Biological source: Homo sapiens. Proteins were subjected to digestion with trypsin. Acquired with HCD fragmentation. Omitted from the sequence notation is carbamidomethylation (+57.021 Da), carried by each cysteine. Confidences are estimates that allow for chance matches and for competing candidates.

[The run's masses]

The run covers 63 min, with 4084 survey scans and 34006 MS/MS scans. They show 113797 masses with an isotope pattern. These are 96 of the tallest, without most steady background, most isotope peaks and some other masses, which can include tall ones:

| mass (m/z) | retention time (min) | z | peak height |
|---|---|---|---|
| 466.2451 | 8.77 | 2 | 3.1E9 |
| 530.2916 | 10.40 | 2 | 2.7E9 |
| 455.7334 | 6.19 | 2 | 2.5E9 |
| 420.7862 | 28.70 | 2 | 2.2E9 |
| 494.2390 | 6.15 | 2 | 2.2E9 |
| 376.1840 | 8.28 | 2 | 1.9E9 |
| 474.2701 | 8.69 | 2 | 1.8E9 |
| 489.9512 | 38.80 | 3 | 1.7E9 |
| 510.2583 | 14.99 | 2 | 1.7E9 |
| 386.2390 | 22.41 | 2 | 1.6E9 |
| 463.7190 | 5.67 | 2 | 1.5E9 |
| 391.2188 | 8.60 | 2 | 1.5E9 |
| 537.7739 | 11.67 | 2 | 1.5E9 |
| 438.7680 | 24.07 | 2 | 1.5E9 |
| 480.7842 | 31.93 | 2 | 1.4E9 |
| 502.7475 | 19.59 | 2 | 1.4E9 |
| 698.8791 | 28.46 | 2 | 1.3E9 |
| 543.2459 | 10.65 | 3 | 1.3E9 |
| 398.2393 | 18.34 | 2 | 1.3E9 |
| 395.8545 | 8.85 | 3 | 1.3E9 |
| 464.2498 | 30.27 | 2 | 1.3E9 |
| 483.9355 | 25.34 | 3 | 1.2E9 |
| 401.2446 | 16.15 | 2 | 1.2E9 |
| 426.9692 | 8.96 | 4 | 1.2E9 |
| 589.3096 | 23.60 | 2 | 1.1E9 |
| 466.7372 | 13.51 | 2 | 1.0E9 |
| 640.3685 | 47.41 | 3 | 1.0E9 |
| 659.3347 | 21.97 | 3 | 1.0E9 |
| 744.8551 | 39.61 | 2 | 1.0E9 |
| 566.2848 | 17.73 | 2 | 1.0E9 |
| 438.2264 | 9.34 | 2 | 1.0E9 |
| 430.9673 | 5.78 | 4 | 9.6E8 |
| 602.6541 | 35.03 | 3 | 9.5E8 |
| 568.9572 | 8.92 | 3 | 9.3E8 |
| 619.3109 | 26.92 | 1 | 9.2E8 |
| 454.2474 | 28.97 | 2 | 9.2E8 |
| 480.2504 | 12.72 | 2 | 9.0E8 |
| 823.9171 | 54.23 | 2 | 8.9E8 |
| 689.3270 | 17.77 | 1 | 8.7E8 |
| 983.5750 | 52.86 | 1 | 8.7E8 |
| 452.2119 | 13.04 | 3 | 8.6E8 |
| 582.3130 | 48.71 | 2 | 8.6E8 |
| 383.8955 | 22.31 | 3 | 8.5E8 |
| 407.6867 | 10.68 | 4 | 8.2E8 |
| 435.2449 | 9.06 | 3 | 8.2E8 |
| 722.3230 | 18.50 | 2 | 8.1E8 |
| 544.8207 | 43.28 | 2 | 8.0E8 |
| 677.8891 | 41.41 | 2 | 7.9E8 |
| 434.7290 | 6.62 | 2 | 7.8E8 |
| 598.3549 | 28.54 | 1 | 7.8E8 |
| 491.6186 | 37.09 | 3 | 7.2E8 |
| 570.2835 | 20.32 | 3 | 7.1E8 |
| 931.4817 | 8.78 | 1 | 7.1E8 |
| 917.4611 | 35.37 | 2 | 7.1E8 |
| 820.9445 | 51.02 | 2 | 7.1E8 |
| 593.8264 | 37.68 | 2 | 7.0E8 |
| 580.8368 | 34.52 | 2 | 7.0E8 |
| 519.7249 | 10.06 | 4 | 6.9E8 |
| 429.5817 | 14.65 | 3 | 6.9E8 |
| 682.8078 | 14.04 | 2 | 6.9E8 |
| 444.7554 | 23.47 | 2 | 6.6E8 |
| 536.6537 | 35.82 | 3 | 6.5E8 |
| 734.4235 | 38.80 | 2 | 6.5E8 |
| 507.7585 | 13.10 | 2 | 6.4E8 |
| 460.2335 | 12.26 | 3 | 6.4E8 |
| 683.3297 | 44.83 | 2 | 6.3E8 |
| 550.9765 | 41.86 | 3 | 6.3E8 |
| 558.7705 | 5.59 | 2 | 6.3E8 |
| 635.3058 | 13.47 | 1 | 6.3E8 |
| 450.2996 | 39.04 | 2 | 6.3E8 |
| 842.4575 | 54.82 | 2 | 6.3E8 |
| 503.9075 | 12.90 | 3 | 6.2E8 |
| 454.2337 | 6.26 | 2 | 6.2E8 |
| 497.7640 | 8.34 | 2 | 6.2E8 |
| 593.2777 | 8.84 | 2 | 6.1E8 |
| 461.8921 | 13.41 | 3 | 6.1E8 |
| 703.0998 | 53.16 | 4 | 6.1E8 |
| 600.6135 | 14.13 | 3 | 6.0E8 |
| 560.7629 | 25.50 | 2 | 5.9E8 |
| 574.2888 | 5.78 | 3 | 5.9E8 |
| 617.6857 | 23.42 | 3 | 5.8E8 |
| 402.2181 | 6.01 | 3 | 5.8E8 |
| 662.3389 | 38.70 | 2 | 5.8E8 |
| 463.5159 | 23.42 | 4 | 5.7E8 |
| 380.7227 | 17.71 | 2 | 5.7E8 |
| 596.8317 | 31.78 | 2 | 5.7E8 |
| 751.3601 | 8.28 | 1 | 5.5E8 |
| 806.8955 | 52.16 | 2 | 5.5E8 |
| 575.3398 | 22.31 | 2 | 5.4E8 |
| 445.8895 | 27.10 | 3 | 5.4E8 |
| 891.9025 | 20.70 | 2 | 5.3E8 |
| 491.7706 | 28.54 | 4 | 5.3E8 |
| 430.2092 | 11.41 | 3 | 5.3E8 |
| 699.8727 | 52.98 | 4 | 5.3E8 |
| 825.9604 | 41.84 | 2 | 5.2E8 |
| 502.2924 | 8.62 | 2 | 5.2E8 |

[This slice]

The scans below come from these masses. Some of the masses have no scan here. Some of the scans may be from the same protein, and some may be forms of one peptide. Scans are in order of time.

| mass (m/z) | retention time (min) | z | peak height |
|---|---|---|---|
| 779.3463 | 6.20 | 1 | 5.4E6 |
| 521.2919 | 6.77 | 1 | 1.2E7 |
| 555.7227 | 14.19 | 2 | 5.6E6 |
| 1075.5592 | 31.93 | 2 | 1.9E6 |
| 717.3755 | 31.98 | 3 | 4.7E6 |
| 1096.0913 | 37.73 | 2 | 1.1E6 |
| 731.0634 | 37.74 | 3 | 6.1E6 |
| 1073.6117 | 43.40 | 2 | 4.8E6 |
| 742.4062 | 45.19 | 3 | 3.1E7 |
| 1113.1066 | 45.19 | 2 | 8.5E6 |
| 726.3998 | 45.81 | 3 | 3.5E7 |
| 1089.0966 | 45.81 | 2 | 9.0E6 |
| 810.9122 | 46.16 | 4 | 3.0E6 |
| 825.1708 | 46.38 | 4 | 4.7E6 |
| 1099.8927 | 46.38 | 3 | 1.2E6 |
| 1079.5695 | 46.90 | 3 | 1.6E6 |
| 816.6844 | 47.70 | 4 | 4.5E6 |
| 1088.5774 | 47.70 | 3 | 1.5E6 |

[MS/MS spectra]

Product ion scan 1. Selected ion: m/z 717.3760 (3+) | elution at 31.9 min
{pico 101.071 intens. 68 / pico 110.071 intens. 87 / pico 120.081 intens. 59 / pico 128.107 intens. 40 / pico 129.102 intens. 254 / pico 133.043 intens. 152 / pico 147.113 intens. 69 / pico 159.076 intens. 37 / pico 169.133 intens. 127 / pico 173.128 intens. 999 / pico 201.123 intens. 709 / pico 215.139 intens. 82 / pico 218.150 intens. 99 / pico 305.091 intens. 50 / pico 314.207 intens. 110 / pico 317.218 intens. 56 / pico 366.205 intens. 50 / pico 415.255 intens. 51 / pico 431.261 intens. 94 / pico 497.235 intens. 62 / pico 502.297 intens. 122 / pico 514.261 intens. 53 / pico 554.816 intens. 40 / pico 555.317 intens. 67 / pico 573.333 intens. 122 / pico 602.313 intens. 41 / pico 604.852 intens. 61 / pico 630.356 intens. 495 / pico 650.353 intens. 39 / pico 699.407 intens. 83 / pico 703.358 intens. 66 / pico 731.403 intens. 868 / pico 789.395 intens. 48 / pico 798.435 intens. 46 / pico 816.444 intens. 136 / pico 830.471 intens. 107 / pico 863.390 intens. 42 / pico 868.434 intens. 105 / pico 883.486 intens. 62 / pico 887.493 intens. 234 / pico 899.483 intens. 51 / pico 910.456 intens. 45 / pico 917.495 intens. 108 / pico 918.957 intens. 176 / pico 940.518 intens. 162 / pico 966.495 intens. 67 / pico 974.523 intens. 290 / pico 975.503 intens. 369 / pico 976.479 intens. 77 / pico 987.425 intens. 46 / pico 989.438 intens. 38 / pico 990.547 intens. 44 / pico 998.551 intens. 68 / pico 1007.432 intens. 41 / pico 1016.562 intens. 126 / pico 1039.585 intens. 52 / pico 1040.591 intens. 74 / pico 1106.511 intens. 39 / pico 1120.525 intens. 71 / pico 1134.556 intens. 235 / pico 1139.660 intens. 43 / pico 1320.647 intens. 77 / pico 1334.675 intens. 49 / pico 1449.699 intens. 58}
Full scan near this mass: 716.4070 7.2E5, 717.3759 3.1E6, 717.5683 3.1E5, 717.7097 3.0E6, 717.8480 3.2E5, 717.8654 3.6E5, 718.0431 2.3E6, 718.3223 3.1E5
Putative peptide: TVLTGTKDTVCSGVTGAANVAK, 99%
Assigned peaks:
129.102: y1-H2O
133.043: C(cam) immonium
147.113: y1
159.076: int TG
173.128: a2
201.123: b2
215.139: int LT
218.150: y2
305.091: int CSG
314.207: b3
317.218: y3
366.205: y8++
415.255: b4
431.261: y4
502.297: y5
555.317: b6-H2O
630.356: y7
731.403: y8
789.395: b16++
798.435: b8-H2O
816.444: b8
830.471: y9
868.434: y18++
887.493: y10
899.483: b9-H2O
917.495: b9
918.957: y19++
966.495: y20-H2O++
974.523: y11
975.503: y20++
998.551: b10-H2O
1016.562: b10
1134.556: y12
1320.647: b13
1334.675: y14
1449.699: y15

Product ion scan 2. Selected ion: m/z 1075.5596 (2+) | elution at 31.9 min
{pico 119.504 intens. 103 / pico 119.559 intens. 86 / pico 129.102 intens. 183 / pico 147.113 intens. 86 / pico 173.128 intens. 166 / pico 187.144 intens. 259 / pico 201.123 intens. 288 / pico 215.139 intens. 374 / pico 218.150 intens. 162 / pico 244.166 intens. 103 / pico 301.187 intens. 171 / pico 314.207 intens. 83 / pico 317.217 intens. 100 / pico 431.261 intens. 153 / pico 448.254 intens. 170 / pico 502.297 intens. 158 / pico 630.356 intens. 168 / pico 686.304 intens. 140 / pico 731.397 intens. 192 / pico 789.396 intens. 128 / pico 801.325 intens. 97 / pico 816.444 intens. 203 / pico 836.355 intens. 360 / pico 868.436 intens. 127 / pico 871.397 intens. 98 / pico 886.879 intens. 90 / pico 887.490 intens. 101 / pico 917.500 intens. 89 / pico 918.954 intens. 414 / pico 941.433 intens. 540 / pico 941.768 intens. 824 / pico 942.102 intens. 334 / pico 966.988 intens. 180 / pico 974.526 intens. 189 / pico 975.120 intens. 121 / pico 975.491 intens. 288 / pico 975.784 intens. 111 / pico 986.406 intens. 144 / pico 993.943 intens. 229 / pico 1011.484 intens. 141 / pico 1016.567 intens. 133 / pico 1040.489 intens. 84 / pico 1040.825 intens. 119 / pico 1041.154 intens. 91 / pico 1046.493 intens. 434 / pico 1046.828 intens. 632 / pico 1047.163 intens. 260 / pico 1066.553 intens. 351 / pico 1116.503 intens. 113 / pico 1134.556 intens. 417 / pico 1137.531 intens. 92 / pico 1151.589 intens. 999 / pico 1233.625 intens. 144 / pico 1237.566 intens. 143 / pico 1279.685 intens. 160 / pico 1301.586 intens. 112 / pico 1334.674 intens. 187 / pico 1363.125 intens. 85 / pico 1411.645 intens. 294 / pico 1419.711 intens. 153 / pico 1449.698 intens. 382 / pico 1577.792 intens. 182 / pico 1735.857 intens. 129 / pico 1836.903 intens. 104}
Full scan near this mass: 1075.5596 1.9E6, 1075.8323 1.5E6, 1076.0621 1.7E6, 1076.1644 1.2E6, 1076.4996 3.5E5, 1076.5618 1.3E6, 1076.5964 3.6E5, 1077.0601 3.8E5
The same neutral mass as scan 1, at another charge and at about the same time. Shared peaks include scan 1's y10, y11, y12, y14, y15, y18++, y19++ and y20++.
Putative peptide: TVLTGTKDTVCSGVTGAANVAK, 99%
Assigned peaks:
129.102: y1-H2O
147.113: y1
173.128: a2
201.123: b2
218.150: y2
314.207: b3
317.217: y3
431.261: y4
502.297: y5
630.356: y7
731.397: y8
789.396: b16++
816.444: b8
868.436: y18++
887.490: y10
917.500: b9
918.954: y19++
966.988: b20++
974.526: y11
975.491: y20++
1016.567: b10
1066.553: p-H2O++
1134.556: y12
1233.625: y13
1334.674: y14
1419.711: b14
1449.698: y15
1577.792: b16
1735.857: y18
1836.903: y19

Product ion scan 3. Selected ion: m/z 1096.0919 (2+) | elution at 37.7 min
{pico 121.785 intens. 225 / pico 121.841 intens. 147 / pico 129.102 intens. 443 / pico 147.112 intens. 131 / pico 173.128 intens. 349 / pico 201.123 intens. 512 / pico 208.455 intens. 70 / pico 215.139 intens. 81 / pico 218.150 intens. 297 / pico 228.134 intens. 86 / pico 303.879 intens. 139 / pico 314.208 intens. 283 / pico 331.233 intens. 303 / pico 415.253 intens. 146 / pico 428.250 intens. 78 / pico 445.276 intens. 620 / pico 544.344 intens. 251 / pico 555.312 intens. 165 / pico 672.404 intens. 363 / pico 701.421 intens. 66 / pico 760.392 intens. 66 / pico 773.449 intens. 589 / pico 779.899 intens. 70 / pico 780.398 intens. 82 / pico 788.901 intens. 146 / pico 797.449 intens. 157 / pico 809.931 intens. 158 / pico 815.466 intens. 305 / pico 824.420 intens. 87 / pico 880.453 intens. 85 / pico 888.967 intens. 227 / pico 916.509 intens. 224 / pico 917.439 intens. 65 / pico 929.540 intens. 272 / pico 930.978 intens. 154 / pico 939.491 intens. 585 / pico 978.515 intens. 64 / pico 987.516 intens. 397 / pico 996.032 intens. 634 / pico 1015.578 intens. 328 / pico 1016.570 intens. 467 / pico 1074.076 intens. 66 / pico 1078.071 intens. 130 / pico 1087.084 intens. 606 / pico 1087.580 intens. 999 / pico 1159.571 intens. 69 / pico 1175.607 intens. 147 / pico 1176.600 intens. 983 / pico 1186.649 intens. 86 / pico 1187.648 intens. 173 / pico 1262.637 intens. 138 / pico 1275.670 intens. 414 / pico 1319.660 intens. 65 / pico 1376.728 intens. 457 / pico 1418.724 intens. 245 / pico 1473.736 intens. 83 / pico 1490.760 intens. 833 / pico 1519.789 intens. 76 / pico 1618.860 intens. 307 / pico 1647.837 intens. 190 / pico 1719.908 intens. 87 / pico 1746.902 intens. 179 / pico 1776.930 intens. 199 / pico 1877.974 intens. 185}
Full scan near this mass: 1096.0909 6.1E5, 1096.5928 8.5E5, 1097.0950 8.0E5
Putative peptide: TVLTGTKNTVCSGVTGAVNLAK, 99%
Assigned peaks:
129.102: y1-H2O
147.112: y1
173.128: a2
201.123: b2
215.139: int LT
218.150: y2
228.134: int NL
314.208: b3
331.233: y3
415.253: b4
428.250: y4-NH3
445.276: y4
544.344: y5
555.312: b6-H2O
672.404: y7
701.421: b7
760.392: b15++
773.449: y8
779.899: b16-H2O++
780.398: b16-H2O++ M+1
788.901: b16++
797.449: b8-H2O
809.931: y16++
815.466: b8
824.420: b17++
880.453: y18-NH3++
888.967: y18++
916.509: b9
929.540: y10
930.978: b19++
939.491: y19++
978.515: b20-H2O++
987.516: b20++
996.032: y20++
1015.578: b10
1016.570: y11
1087.084: p-H2O++
1087.580: p-NH3++
1159.571: y12-NH3
1175.607: b11
1176.600: y12
1262.637: b12
1275.670: y13
1319.660: b13
1376.728: y14
1418.724: b14
1473.736: y15-NH3
1490.760: y15
1519.789: b15
1618.860: y16
1647.837: b17
1719.908: y17
1746.902: b18
1776.930: y18
1877.974: y19

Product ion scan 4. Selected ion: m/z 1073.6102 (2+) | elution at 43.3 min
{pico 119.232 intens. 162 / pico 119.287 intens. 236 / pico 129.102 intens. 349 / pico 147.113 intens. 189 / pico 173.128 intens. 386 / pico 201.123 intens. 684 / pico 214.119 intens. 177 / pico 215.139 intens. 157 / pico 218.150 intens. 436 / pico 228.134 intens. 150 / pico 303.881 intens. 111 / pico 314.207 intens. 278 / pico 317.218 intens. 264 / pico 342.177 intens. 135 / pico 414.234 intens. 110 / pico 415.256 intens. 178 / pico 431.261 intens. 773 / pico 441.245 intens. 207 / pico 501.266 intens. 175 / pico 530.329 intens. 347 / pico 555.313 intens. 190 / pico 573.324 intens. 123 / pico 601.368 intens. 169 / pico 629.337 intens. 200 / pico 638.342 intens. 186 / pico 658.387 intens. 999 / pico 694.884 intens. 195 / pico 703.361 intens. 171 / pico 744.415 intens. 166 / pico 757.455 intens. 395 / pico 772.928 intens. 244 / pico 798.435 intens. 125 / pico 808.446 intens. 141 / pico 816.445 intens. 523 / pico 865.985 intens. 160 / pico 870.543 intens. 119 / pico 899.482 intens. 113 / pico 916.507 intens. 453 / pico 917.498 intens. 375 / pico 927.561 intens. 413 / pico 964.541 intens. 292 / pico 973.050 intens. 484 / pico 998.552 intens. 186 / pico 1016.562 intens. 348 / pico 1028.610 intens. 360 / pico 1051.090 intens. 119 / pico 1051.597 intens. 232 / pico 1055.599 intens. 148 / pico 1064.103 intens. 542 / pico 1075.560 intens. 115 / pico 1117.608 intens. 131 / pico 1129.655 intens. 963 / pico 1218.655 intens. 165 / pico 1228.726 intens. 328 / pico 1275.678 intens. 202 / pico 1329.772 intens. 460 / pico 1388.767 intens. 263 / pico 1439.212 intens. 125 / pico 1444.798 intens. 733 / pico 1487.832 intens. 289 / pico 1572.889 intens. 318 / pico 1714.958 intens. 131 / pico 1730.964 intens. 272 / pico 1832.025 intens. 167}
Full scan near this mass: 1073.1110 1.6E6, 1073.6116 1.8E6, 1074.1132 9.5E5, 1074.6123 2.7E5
Putative peptide: TVLTGTKDTVTTGLVGAVNVAK isolated at M+1, 99%
Assigned peaks:
129.102: y1-H2O
147.113: y1
173.128: a2
201.123: b2
214.119: int VN
215.139: int LT
218.150: y2
228.134: int VGA
314.207: b3
317.218: y3
342.177: int GAVN
414.234: y4-NH3
415.256: b4
431.261: y4
530.329: y5
555.313: b6-H2O
573.324: b6
601.368: y6
629.337: b13-H2O++
638.342: b13++
658.387: y7
694.884: b14++
744.415: b15++
757.455: y8
772.928: b16++
798.435: b8-H2O
808.446: b17++
816.445: b8
865.985: y18++
870.543: y9
899.482: b9-H2O
916.507: y19++
917.498: b9
927.561: y10
964.541: b20++
973.050: y20++
998.552: b10-H2O
1016.562: b10
1028.610: y11
1064.103: p-H2O++
1117.608: b11
1129.655: y12
1218.655: b12
1228.726: y13
1275.678: b13
1329.772: y14
1388.767: b14
1444.798: y15
1487.832: b15
1572.889: y16
1714.958: b18
1730.964: y18
1832.025: y19

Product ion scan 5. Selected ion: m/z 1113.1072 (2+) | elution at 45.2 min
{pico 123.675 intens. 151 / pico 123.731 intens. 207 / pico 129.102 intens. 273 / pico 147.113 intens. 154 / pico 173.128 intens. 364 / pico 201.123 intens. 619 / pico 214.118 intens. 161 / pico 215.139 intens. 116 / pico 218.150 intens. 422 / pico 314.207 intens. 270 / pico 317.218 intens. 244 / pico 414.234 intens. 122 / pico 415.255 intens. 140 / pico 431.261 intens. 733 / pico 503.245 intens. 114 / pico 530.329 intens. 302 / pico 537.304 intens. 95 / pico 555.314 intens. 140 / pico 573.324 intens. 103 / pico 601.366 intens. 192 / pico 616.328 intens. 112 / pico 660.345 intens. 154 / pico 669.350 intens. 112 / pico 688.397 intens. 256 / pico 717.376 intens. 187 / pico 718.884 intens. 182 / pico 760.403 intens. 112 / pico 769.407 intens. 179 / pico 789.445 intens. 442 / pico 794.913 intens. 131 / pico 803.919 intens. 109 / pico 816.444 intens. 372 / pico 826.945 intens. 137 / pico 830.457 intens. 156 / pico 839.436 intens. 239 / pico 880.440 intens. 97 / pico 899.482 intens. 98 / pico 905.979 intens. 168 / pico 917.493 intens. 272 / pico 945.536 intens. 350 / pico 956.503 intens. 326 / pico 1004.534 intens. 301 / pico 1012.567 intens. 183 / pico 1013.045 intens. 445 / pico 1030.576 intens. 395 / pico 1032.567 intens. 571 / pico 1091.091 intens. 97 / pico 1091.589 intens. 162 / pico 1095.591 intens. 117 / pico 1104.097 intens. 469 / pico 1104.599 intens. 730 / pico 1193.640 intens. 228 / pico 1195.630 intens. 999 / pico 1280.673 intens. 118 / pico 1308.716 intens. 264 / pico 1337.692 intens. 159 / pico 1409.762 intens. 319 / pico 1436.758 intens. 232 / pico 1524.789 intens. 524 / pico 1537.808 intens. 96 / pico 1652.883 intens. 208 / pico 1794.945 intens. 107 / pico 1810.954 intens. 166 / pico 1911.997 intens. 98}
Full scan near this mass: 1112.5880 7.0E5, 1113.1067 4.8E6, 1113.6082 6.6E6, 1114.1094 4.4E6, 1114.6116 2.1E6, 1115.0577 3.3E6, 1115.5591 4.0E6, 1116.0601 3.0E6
Putative peptide: TVLTGTKDTIYSGVTSAVNVAK, 99%
Assigned peaks:
129.102: y1-H2O
147.113: y1
173.128: a2
201.123: b2
214.118: int VN
215.139: int LT
218.150: y2
314.207: b3
317.218: y3
414.234: y4-NH3
415.255: b4
431.261: y4
530.329: y5
555.314: b6-H2O
573.324: b6
601.366: y6
660.345: b13-H2O++
669.350: b13++
688.397: y7
718.884: b14++
760.403: b15-H2O++
769.407: b15++
789.445: y8
803.919: b16-H2O++
816.444: b8
826.945: y16++
839.436: b17-H2O++
899.482: b9-H2O
905.979: y18++
917.493: b9
945.536: y10
956.503: y19++
1004.534: b20++
1012.567: b10-H2O
1013.045: y20++
1030.576: b10
1032.567: y11
1104.097: p-H2O++
1104.599: p-NH3++
1193.640: b11
1195.630: y12
1280.673: b12
1308.716: y13
1337.692: b13
1409.762: y14
1436.758: b14
1524.789: y15
1537.808: b15
1652.883: y16
1794.945: b18
1810.954: y18
1911.997: y19

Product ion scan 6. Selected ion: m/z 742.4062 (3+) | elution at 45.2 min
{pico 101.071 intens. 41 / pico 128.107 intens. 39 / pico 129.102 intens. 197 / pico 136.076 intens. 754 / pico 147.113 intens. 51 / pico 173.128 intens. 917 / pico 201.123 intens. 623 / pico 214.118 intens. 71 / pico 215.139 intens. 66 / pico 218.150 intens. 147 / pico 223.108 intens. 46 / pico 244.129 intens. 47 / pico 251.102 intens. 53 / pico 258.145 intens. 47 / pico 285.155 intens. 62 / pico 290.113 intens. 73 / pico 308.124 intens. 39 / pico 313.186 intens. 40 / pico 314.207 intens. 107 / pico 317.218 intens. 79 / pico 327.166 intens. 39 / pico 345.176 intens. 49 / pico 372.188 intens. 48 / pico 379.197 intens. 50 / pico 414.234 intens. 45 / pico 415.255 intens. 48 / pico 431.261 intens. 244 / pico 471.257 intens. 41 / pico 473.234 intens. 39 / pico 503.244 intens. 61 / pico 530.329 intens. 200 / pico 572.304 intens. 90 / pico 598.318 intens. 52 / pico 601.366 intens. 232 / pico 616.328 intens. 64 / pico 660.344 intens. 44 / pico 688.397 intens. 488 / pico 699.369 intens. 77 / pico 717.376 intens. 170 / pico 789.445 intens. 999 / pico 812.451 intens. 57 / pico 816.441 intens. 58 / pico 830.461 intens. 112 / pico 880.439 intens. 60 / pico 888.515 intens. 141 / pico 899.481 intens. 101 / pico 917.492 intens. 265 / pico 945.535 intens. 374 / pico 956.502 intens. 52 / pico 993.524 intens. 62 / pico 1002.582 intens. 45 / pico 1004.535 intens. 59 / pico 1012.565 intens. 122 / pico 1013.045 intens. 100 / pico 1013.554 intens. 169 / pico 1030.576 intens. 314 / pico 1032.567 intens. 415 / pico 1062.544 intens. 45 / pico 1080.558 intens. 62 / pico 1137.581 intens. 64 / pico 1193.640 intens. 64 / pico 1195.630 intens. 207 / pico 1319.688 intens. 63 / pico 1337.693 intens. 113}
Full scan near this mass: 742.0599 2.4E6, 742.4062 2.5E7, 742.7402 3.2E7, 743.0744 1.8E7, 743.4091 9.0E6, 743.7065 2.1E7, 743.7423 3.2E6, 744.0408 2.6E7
The same neutral mass as scan 5, in a different charge state and at about the same time. Shared peaks include that scan's y6, y7, y8, y10, y11, y12, y19++ and y20++.
Putative peptide: TVLTGTKDTIYSGVTSAVNVAK, 99%
Assigned peaks:
129.102: y1-H2O
136.076: Y immonium
147.113: y1
173.128: a2
201.123: b2
214.118: int VN
215.139: int LT
218.150: y2
223.108: int YS-CO
244.129: int KD
251.102: int YS
258.145: int GVT
285.155: int AVN
290.113: int YSG-H2O
308.124: int YSG
313.186: int VNV
314.207: b3
317.218: y3
327.166: int TKD-H2O
345.176: int TKD
372.188: int SAVN
414.234: y4-NH3
415.255: b4
431.261: y4
530.329: y5
598.318: y12++
601.366: y6
660.344: b13-H2O++
688.397: y7
789.445: y8
816.441: b8
888.515: y9
899.481: b9-H2O
917.492: b9
945.535: y10
956.502: y19++
1002.582: a10
1004.535: b20++
1012.565: b10-H2O
1013.045: y20++
1013.554: b10-NH3
1030.576: b10
1032.567: y11
1193.640: b11
1195.630: y12
1319.688: b13-H2O
1337.693: b13

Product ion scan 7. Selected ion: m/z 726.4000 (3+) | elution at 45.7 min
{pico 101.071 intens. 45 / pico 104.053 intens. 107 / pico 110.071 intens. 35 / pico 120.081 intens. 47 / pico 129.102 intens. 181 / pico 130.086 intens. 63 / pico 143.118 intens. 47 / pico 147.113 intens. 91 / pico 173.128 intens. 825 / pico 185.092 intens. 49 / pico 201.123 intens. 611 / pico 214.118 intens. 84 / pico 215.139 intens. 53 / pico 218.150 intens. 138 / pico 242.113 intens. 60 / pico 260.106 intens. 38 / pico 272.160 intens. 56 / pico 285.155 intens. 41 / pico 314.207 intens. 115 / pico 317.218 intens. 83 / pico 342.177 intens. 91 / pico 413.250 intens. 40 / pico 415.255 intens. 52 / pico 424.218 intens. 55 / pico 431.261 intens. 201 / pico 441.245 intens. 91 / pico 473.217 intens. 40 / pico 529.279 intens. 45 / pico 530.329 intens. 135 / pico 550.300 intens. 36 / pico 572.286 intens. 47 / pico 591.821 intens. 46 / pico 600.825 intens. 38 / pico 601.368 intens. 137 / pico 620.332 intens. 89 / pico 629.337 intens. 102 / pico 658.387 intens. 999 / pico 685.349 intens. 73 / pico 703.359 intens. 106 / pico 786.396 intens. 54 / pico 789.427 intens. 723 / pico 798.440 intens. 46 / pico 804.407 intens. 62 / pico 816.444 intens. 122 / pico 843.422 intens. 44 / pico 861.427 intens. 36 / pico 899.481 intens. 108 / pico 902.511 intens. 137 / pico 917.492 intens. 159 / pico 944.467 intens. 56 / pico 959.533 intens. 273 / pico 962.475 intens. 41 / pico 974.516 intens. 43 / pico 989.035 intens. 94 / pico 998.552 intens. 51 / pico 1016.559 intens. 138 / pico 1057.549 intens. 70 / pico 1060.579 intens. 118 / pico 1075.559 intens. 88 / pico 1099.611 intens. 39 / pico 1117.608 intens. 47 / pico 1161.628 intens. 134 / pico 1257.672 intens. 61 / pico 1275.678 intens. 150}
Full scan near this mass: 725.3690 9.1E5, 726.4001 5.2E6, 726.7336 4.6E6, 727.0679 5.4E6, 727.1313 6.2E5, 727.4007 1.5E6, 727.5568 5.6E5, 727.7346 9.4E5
Putative peptide: TVLTGTKDTVTTGLMGAVNVAK, 99%
Assigned peaks:
104.053: M immonium
129.102: y1-H2O
130.086: y1-NH3
147.113: y1
173.128: a2
201.123: b2
214.118: int VN
215.139: int LT
218.150: y2
260.106: int MGA
272.160: int LTG
285.155: int AVN
314.207: b3
317.218: y3
342.177: int GAVN
413.250: y4-H2O
415.255: b4
431.261: y4
530.329: y5
550.300: b11-H2O++
600.825: b12-H2O++
601.368: y6
629.337: b13-H2O++
658.387: y7
789.427: y8
798.440: b8-H2O
816.444: b8
899.481: b9-H2O
902.511: y9
917.492: b9
959.533: y10
989.035: y20++
998.552: b10-H2O
1016.559: b10
1060.579: y11
1117.608: b11
1161.628: y12
1257.672: b13-H2O
1275.678: b13

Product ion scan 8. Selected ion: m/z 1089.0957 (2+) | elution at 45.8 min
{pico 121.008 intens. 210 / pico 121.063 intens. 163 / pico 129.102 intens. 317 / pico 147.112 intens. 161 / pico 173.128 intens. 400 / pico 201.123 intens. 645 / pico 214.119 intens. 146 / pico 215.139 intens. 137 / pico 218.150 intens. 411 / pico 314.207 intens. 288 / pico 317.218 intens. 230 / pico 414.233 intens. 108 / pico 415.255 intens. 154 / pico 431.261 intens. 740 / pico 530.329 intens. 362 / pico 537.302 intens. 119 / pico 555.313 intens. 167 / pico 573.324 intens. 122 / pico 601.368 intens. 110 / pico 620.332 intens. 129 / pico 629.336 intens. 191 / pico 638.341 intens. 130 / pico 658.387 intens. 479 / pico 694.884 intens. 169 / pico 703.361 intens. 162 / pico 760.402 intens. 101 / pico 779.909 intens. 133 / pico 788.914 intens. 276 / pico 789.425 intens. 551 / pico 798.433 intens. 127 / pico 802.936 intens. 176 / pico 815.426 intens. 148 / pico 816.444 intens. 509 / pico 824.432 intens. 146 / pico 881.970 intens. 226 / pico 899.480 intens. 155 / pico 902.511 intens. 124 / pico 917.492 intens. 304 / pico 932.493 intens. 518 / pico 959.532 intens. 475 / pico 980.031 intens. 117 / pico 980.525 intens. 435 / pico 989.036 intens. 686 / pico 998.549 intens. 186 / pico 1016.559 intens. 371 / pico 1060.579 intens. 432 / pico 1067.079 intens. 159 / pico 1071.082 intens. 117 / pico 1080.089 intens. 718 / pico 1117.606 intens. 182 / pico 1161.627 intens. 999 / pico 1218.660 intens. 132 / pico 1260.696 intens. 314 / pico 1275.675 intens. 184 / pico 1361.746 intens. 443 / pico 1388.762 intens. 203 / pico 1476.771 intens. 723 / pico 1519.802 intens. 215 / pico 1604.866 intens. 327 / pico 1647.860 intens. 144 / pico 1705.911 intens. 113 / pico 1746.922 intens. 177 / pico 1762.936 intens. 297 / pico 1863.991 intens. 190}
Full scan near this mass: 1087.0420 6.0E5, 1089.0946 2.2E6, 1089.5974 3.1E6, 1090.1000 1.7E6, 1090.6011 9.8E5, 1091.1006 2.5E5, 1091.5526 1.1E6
Same neutral mass as scan 7, in a different charge state and at about the same time. The peaks in common include scan 7's y6, y7, y8, y9, y10, y11, y12 and y20++.
Putative peptide: TVLTGTKDTVTTGLMGAVNVAK, 99%
Assigned peaks:
129.102: y1-H2O
147.112: y1
173.128: a2
201.123: b2
214.119: int VN
215.139: int LT
218.150: y2
314.207: b3
317.218: y3
414.233: y4-NH3
415.255: b4
431.261: y4
530.329: y5
555.313: b6-H2O
573.324: b6
601.368: y6
629.336: b13-H2O++
638.341: b13++
658.387: y7
694.884: b14++
760.402: b15++
779.909: b16-H2O++
788.914: b16++
789.425: y8
798.433: b8-H2O
802.936: y16++
815.426: b17-H2O++
816.444: b8
824.432: b17++
881.970: y18++
899.480: b9-H2O
902.511: y9
917.492: b9
932.493: y19++
959.532: y10
980.031: y20-H2O++
980.525: b20++
989.036: y20++
998.549: b10-H2O
1016.559: b10
1060.579: y11
1080.089: p-H2O++
1117.606: b11
1161.627: y12
1218.660: b12
1260.696: y13
1275.675: b13
1361.746: y14
1388.762: b14
1476.771: y15
1519.802: b15
1604.866: y16
1647.860: b17
1705.911: y17
1746.922: b18
1762.936: y18
1863.991: y19

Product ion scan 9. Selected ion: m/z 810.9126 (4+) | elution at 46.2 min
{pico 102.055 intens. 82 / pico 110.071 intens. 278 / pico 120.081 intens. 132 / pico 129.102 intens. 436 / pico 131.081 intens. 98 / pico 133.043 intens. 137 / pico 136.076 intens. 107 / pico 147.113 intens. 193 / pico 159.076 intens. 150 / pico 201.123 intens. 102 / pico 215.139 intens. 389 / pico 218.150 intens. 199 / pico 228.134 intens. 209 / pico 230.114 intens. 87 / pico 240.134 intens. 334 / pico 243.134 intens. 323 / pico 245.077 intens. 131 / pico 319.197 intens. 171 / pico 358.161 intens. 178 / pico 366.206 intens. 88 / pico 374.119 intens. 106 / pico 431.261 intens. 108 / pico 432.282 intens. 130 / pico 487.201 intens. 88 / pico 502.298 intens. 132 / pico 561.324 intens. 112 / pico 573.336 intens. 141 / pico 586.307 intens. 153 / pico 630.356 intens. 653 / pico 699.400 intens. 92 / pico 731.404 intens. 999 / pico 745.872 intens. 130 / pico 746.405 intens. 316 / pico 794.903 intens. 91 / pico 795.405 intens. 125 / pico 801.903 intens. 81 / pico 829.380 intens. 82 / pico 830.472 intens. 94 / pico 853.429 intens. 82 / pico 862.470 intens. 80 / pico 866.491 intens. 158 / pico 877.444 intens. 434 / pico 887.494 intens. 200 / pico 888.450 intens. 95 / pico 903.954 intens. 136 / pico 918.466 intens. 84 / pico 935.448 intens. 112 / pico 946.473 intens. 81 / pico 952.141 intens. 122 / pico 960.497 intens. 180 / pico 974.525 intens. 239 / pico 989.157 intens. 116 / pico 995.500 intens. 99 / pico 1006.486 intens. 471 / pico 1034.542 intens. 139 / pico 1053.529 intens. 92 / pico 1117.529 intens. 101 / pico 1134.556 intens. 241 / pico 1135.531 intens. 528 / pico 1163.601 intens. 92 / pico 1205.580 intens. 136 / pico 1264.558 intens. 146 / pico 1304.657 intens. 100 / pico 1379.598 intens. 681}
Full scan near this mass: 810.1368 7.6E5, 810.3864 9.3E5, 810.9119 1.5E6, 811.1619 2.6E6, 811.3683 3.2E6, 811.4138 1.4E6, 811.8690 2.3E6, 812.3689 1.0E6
Putative peptide: GTVQTGMDTTKTVLTGTKDAVCSGVTGAANVAK isolated at M+1, 99%
Assigned peaks:
129.102: y1-H2O
131.081: a2
133.043: C(cam) immonium
147.113: y1
159.076: b2
201.123: y2-NH3
215.139: int LT
218.150: y2
228.134: int VQ
230.114: int QT
240.134: b3-H2O
366.206: y8++
431.261: y4
502.298: y5
573.336: y6
630.356: y7
731.404: y8
830.472: y9
853.429: y18++
887.494: y10
903.954: y19++
918.466: y28+++
952.141: y29+++
960.497: y20++
974.525: y11
995.500: b20-NH3++
1117.529: y12-NH3
1134.556: y12
1205.580: b24++
1304.657: y14

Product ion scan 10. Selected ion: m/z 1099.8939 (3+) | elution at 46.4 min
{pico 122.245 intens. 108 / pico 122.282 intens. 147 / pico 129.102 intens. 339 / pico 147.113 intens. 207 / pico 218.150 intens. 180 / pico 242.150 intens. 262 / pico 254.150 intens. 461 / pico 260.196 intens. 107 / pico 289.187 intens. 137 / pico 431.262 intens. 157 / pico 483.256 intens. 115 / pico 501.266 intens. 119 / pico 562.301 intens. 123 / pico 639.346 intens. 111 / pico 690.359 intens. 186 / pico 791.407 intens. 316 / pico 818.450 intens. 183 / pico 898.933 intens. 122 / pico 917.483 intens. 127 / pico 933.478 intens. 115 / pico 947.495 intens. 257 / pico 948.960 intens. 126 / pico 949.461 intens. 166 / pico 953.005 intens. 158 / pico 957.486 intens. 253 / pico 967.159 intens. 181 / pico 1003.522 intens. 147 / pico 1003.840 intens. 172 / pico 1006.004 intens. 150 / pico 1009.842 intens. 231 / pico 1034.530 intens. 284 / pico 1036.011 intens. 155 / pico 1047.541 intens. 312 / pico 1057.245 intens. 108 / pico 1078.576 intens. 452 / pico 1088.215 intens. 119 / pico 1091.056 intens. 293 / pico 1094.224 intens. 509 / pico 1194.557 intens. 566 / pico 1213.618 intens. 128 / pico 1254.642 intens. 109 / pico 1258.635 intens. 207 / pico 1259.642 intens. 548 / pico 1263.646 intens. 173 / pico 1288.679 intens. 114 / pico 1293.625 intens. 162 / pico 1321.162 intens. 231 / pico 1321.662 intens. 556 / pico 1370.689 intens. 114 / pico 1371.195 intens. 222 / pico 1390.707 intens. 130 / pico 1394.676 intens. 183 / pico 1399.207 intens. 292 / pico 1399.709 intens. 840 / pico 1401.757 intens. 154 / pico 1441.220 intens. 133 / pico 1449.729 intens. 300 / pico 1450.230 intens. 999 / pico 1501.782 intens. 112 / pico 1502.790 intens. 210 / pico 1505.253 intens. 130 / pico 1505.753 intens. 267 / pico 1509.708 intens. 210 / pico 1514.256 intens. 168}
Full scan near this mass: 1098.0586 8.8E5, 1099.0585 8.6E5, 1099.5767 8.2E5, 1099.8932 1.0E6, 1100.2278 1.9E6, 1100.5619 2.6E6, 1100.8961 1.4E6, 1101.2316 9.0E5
Putative peptide: GTIQTGVDTSKTVLTGTKDTVCSGVTGAMNVAK, 99%
Assigned peaks:
129.102: y1-H2O
147.113: y1
218.150: y2
242.150: int IQ
254.150: b3-H2O
431.262: y4
483.256: b5-H2O
501.266: b5
562.301: y5
639.346: b7-H2O
690.359: y7
791.407: y8
947.495: y10
948.960: y19++
949.461: y19++ M+1
1034.530: y11
1094.224: p-NH3+++
1194.557: y12
1254.642: y25-H2O++
1263.646: y25++
1288.679: b13
1293.625: y13
1321.162: y26++
1321.662: y26++ M+1
1370.689: y27++
1371.195: y27++ M+1
1394.676: y14
1399.207: y28++
1399.709: y28++ M+1
1401.757: b14
1441.220: y29-NH3++
1449.729: y29++
1450.230: y29++ M+1
1505.253: y30-NH3++
1505.753: y30-NH3++ M+1
1509.708: y15

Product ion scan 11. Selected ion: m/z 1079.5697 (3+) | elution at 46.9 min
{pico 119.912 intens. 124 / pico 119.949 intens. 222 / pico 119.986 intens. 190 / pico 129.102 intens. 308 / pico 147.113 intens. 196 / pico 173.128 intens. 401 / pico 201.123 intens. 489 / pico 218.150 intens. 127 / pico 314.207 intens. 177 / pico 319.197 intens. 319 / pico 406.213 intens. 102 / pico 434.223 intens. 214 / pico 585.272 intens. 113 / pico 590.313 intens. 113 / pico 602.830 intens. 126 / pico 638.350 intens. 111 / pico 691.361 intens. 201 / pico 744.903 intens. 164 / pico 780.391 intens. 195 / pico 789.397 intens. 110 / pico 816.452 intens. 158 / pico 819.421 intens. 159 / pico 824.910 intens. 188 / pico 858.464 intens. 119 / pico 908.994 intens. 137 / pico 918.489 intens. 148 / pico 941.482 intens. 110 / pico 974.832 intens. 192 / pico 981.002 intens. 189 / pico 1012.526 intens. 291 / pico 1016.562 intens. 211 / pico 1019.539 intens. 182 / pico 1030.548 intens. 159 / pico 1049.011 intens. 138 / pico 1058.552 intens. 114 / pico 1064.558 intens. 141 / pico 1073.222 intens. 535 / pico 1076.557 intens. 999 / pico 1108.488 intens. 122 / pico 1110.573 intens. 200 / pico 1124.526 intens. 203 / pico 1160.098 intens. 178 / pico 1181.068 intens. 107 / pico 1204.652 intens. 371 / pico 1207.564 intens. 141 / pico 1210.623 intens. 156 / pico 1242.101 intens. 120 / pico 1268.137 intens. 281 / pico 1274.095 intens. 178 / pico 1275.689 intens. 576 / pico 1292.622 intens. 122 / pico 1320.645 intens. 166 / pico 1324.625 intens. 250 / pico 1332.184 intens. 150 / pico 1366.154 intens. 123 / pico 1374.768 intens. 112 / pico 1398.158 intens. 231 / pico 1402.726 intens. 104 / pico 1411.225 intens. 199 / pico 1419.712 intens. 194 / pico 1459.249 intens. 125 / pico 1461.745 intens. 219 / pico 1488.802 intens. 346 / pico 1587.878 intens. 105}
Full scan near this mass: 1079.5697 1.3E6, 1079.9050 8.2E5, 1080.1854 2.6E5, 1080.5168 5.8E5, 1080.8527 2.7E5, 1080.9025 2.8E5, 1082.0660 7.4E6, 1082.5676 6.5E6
Putative peptide: TVLTGTKDTVCSGVTGAVNVAKGTVQTGVDTAK isolated at M+1, 99%
Assigned peaks:
129.102: y1-H2O
147.113: y1
173.128: a2
201.123: b2
218.150: y2
314.207: b3
319.197: y3
434.223: y4
590.313: y6
602.830: y12++
638.350: y13++
691.361: y7
744.903: y15++
780.391: b16-H2O++
789.397: b16++
816.452: b8
819.421: y8
824.910: b17++
858.464: y18++
908.994: y19++
918.489: y9
974.832: y30+++
981.002: b20++
1012.526: y31+++
1016.562: b10
1019.539: y10
1030.548: y22++
1058.552: y11-H2O
1073.222: p-H2O+++
1076.557: y11
1110.573: y23++
1160.098: y24++
1204.652: y12
1210.623: y25++
1268.137: y26++
1275.689: y13
1320.645: b13
1332.184: y27++
1374.768: y14
1411.225: y29++
1419.712: b14
1459.249: b30++
1461.745: y30++
1488.802: y15
1587.878: y16

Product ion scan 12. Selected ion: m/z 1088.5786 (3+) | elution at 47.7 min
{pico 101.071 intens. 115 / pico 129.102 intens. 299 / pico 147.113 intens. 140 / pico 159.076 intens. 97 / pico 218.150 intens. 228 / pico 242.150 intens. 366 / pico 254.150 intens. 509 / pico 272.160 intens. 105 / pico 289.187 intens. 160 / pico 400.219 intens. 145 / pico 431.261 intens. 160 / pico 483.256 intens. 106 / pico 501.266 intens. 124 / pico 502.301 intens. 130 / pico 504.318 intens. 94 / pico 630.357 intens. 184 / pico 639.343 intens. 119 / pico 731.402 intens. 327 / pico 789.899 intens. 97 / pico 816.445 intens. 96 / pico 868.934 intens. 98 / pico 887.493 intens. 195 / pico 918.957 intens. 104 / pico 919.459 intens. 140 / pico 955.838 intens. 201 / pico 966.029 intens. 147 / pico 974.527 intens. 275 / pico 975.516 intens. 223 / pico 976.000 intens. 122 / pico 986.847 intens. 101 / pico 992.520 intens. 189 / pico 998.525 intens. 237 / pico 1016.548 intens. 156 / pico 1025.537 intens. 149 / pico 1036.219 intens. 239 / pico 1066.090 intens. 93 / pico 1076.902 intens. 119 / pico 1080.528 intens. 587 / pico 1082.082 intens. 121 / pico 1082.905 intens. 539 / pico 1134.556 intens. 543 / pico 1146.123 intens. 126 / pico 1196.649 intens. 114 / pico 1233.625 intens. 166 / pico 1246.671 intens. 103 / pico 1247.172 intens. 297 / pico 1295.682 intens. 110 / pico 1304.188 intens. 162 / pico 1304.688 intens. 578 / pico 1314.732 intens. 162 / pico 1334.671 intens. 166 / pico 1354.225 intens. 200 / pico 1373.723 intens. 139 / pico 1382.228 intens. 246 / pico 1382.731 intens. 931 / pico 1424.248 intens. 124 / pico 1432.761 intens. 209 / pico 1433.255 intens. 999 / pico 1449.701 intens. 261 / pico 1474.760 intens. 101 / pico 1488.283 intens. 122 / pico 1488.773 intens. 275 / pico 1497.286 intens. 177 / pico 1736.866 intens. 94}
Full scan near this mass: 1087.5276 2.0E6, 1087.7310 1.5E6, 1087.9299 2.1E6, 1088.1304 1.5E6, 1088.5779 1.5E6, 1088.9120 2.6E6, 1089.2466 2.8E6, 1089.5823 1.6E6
Putative peptide: GTIQTGVDTTKIVLTGTKDTVCSGVTGAANVAK, 99%
Assigned peaks:
101.071: Q immonium
129.102: y1-H2O
147.113: y1
159.076: b2
218.150: y2
242.150: int IQ
254.150: b3-H2O
272.160: b3
400.219: b4
431.261: y4
483.256: b5-H2O
501.266: b5
502.301: y5
630.357: y7
639.343: b7-H2O
731.402: y8
887.493: y10
918.957: y19++
919.459: y19++ M+1
974.527: y11
1082.905: p-NH3+++
1134.556: y12
1233.625: y13
1246.671: y25++
1247.172: y25++ M+1
1295.682: y26-NH3++
1304.188: y26++
1314.732: b13
1334.671: y14
1373.723: y28-NH3++
1382.228: y28++
1424.248: y29-NH3++
1432.761: y29++
1449.701: y15
1488.283: y30-NH3++
1488.773: y30-NH3++ M+1

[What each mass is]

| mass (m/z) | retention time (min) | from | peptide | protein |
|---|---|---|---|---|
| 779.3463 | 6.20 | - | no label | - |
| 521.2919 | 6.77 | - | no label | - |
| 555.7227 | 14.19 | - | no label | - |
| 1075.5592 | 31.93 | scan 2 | TVLTGTKDTVCSGVTGAANVAK | PLIN4 |
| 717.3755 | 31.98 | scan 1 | TVLTGTKDTVCSGVTGAANVAK | PLIN4 |
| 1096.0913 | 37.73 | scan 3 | TVLTGTKNTVCSGVTGAVNLAK | PLIN4 |
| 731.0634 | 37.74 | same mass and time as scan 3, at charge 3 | TVLTGTKNTVCSGVTGAVNLAK | PLIN4 |
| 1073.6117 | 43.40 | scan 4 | TVLTGTKDTVTTGLVGAVNVAK isolated at M+1 | PLIN4 |
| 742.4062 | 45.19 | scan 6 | TVLTGTKDTIYSGVTSAVNVAK | PLIN4 |
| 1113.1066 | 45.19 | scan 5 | TVLTGTKDTIYSGVTSAVNVAK | PLIN4 |
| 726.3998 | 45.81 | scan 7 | TVLTGTKDTVTTGLMGAVNVAK | PLIN4 |
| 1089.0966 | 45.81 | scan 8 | TVLTGTKDTVTTGLMGAVNVAK | PLIN4 |
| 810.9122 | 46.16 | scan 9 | GTVQTGMDTTKTVLTGTKDAVCSGVTGAANVAK isolated at M+1 | PLIN4 |
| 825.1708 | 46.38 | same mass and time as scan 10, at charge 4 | GTIQTGVDTSKTVLTGTKDTVCSGVTGAMNVAK | PLIN4 |
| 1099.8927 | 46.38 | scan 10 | GTIQTGVDTSKTVLTGTKDTVCSGVTGAMNVAK | PLIN4 |
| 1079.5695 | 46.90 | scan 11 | TVLTGTKDTVCSGVTGAVNVAKGTVQTGVDTAK isolated at M+1 | PLIN4 |
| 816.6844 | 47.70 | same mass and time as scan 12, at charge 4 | GTIQTGVDTTKIVLTGTKDTVCSGVTGAANVAK | PLIN4 |
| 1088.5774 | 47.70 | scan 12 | GTIQTGVDTTKIVLTGTKDTVCSGVTGAANVAK | PLIN4 |

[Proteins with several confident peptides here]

- Scans 1, 2, 3, 4, 5, 6, 7, 8, 9, 10, 11 and 12: 9 peptides of Perilipin-4 (PLIN4, Q96Q06). These scans cover residues 284-316, 361-382, 449-481, 592-613, 625-646, 691-712, 724-745, 779-811 and 922-954 of its 1371 residues.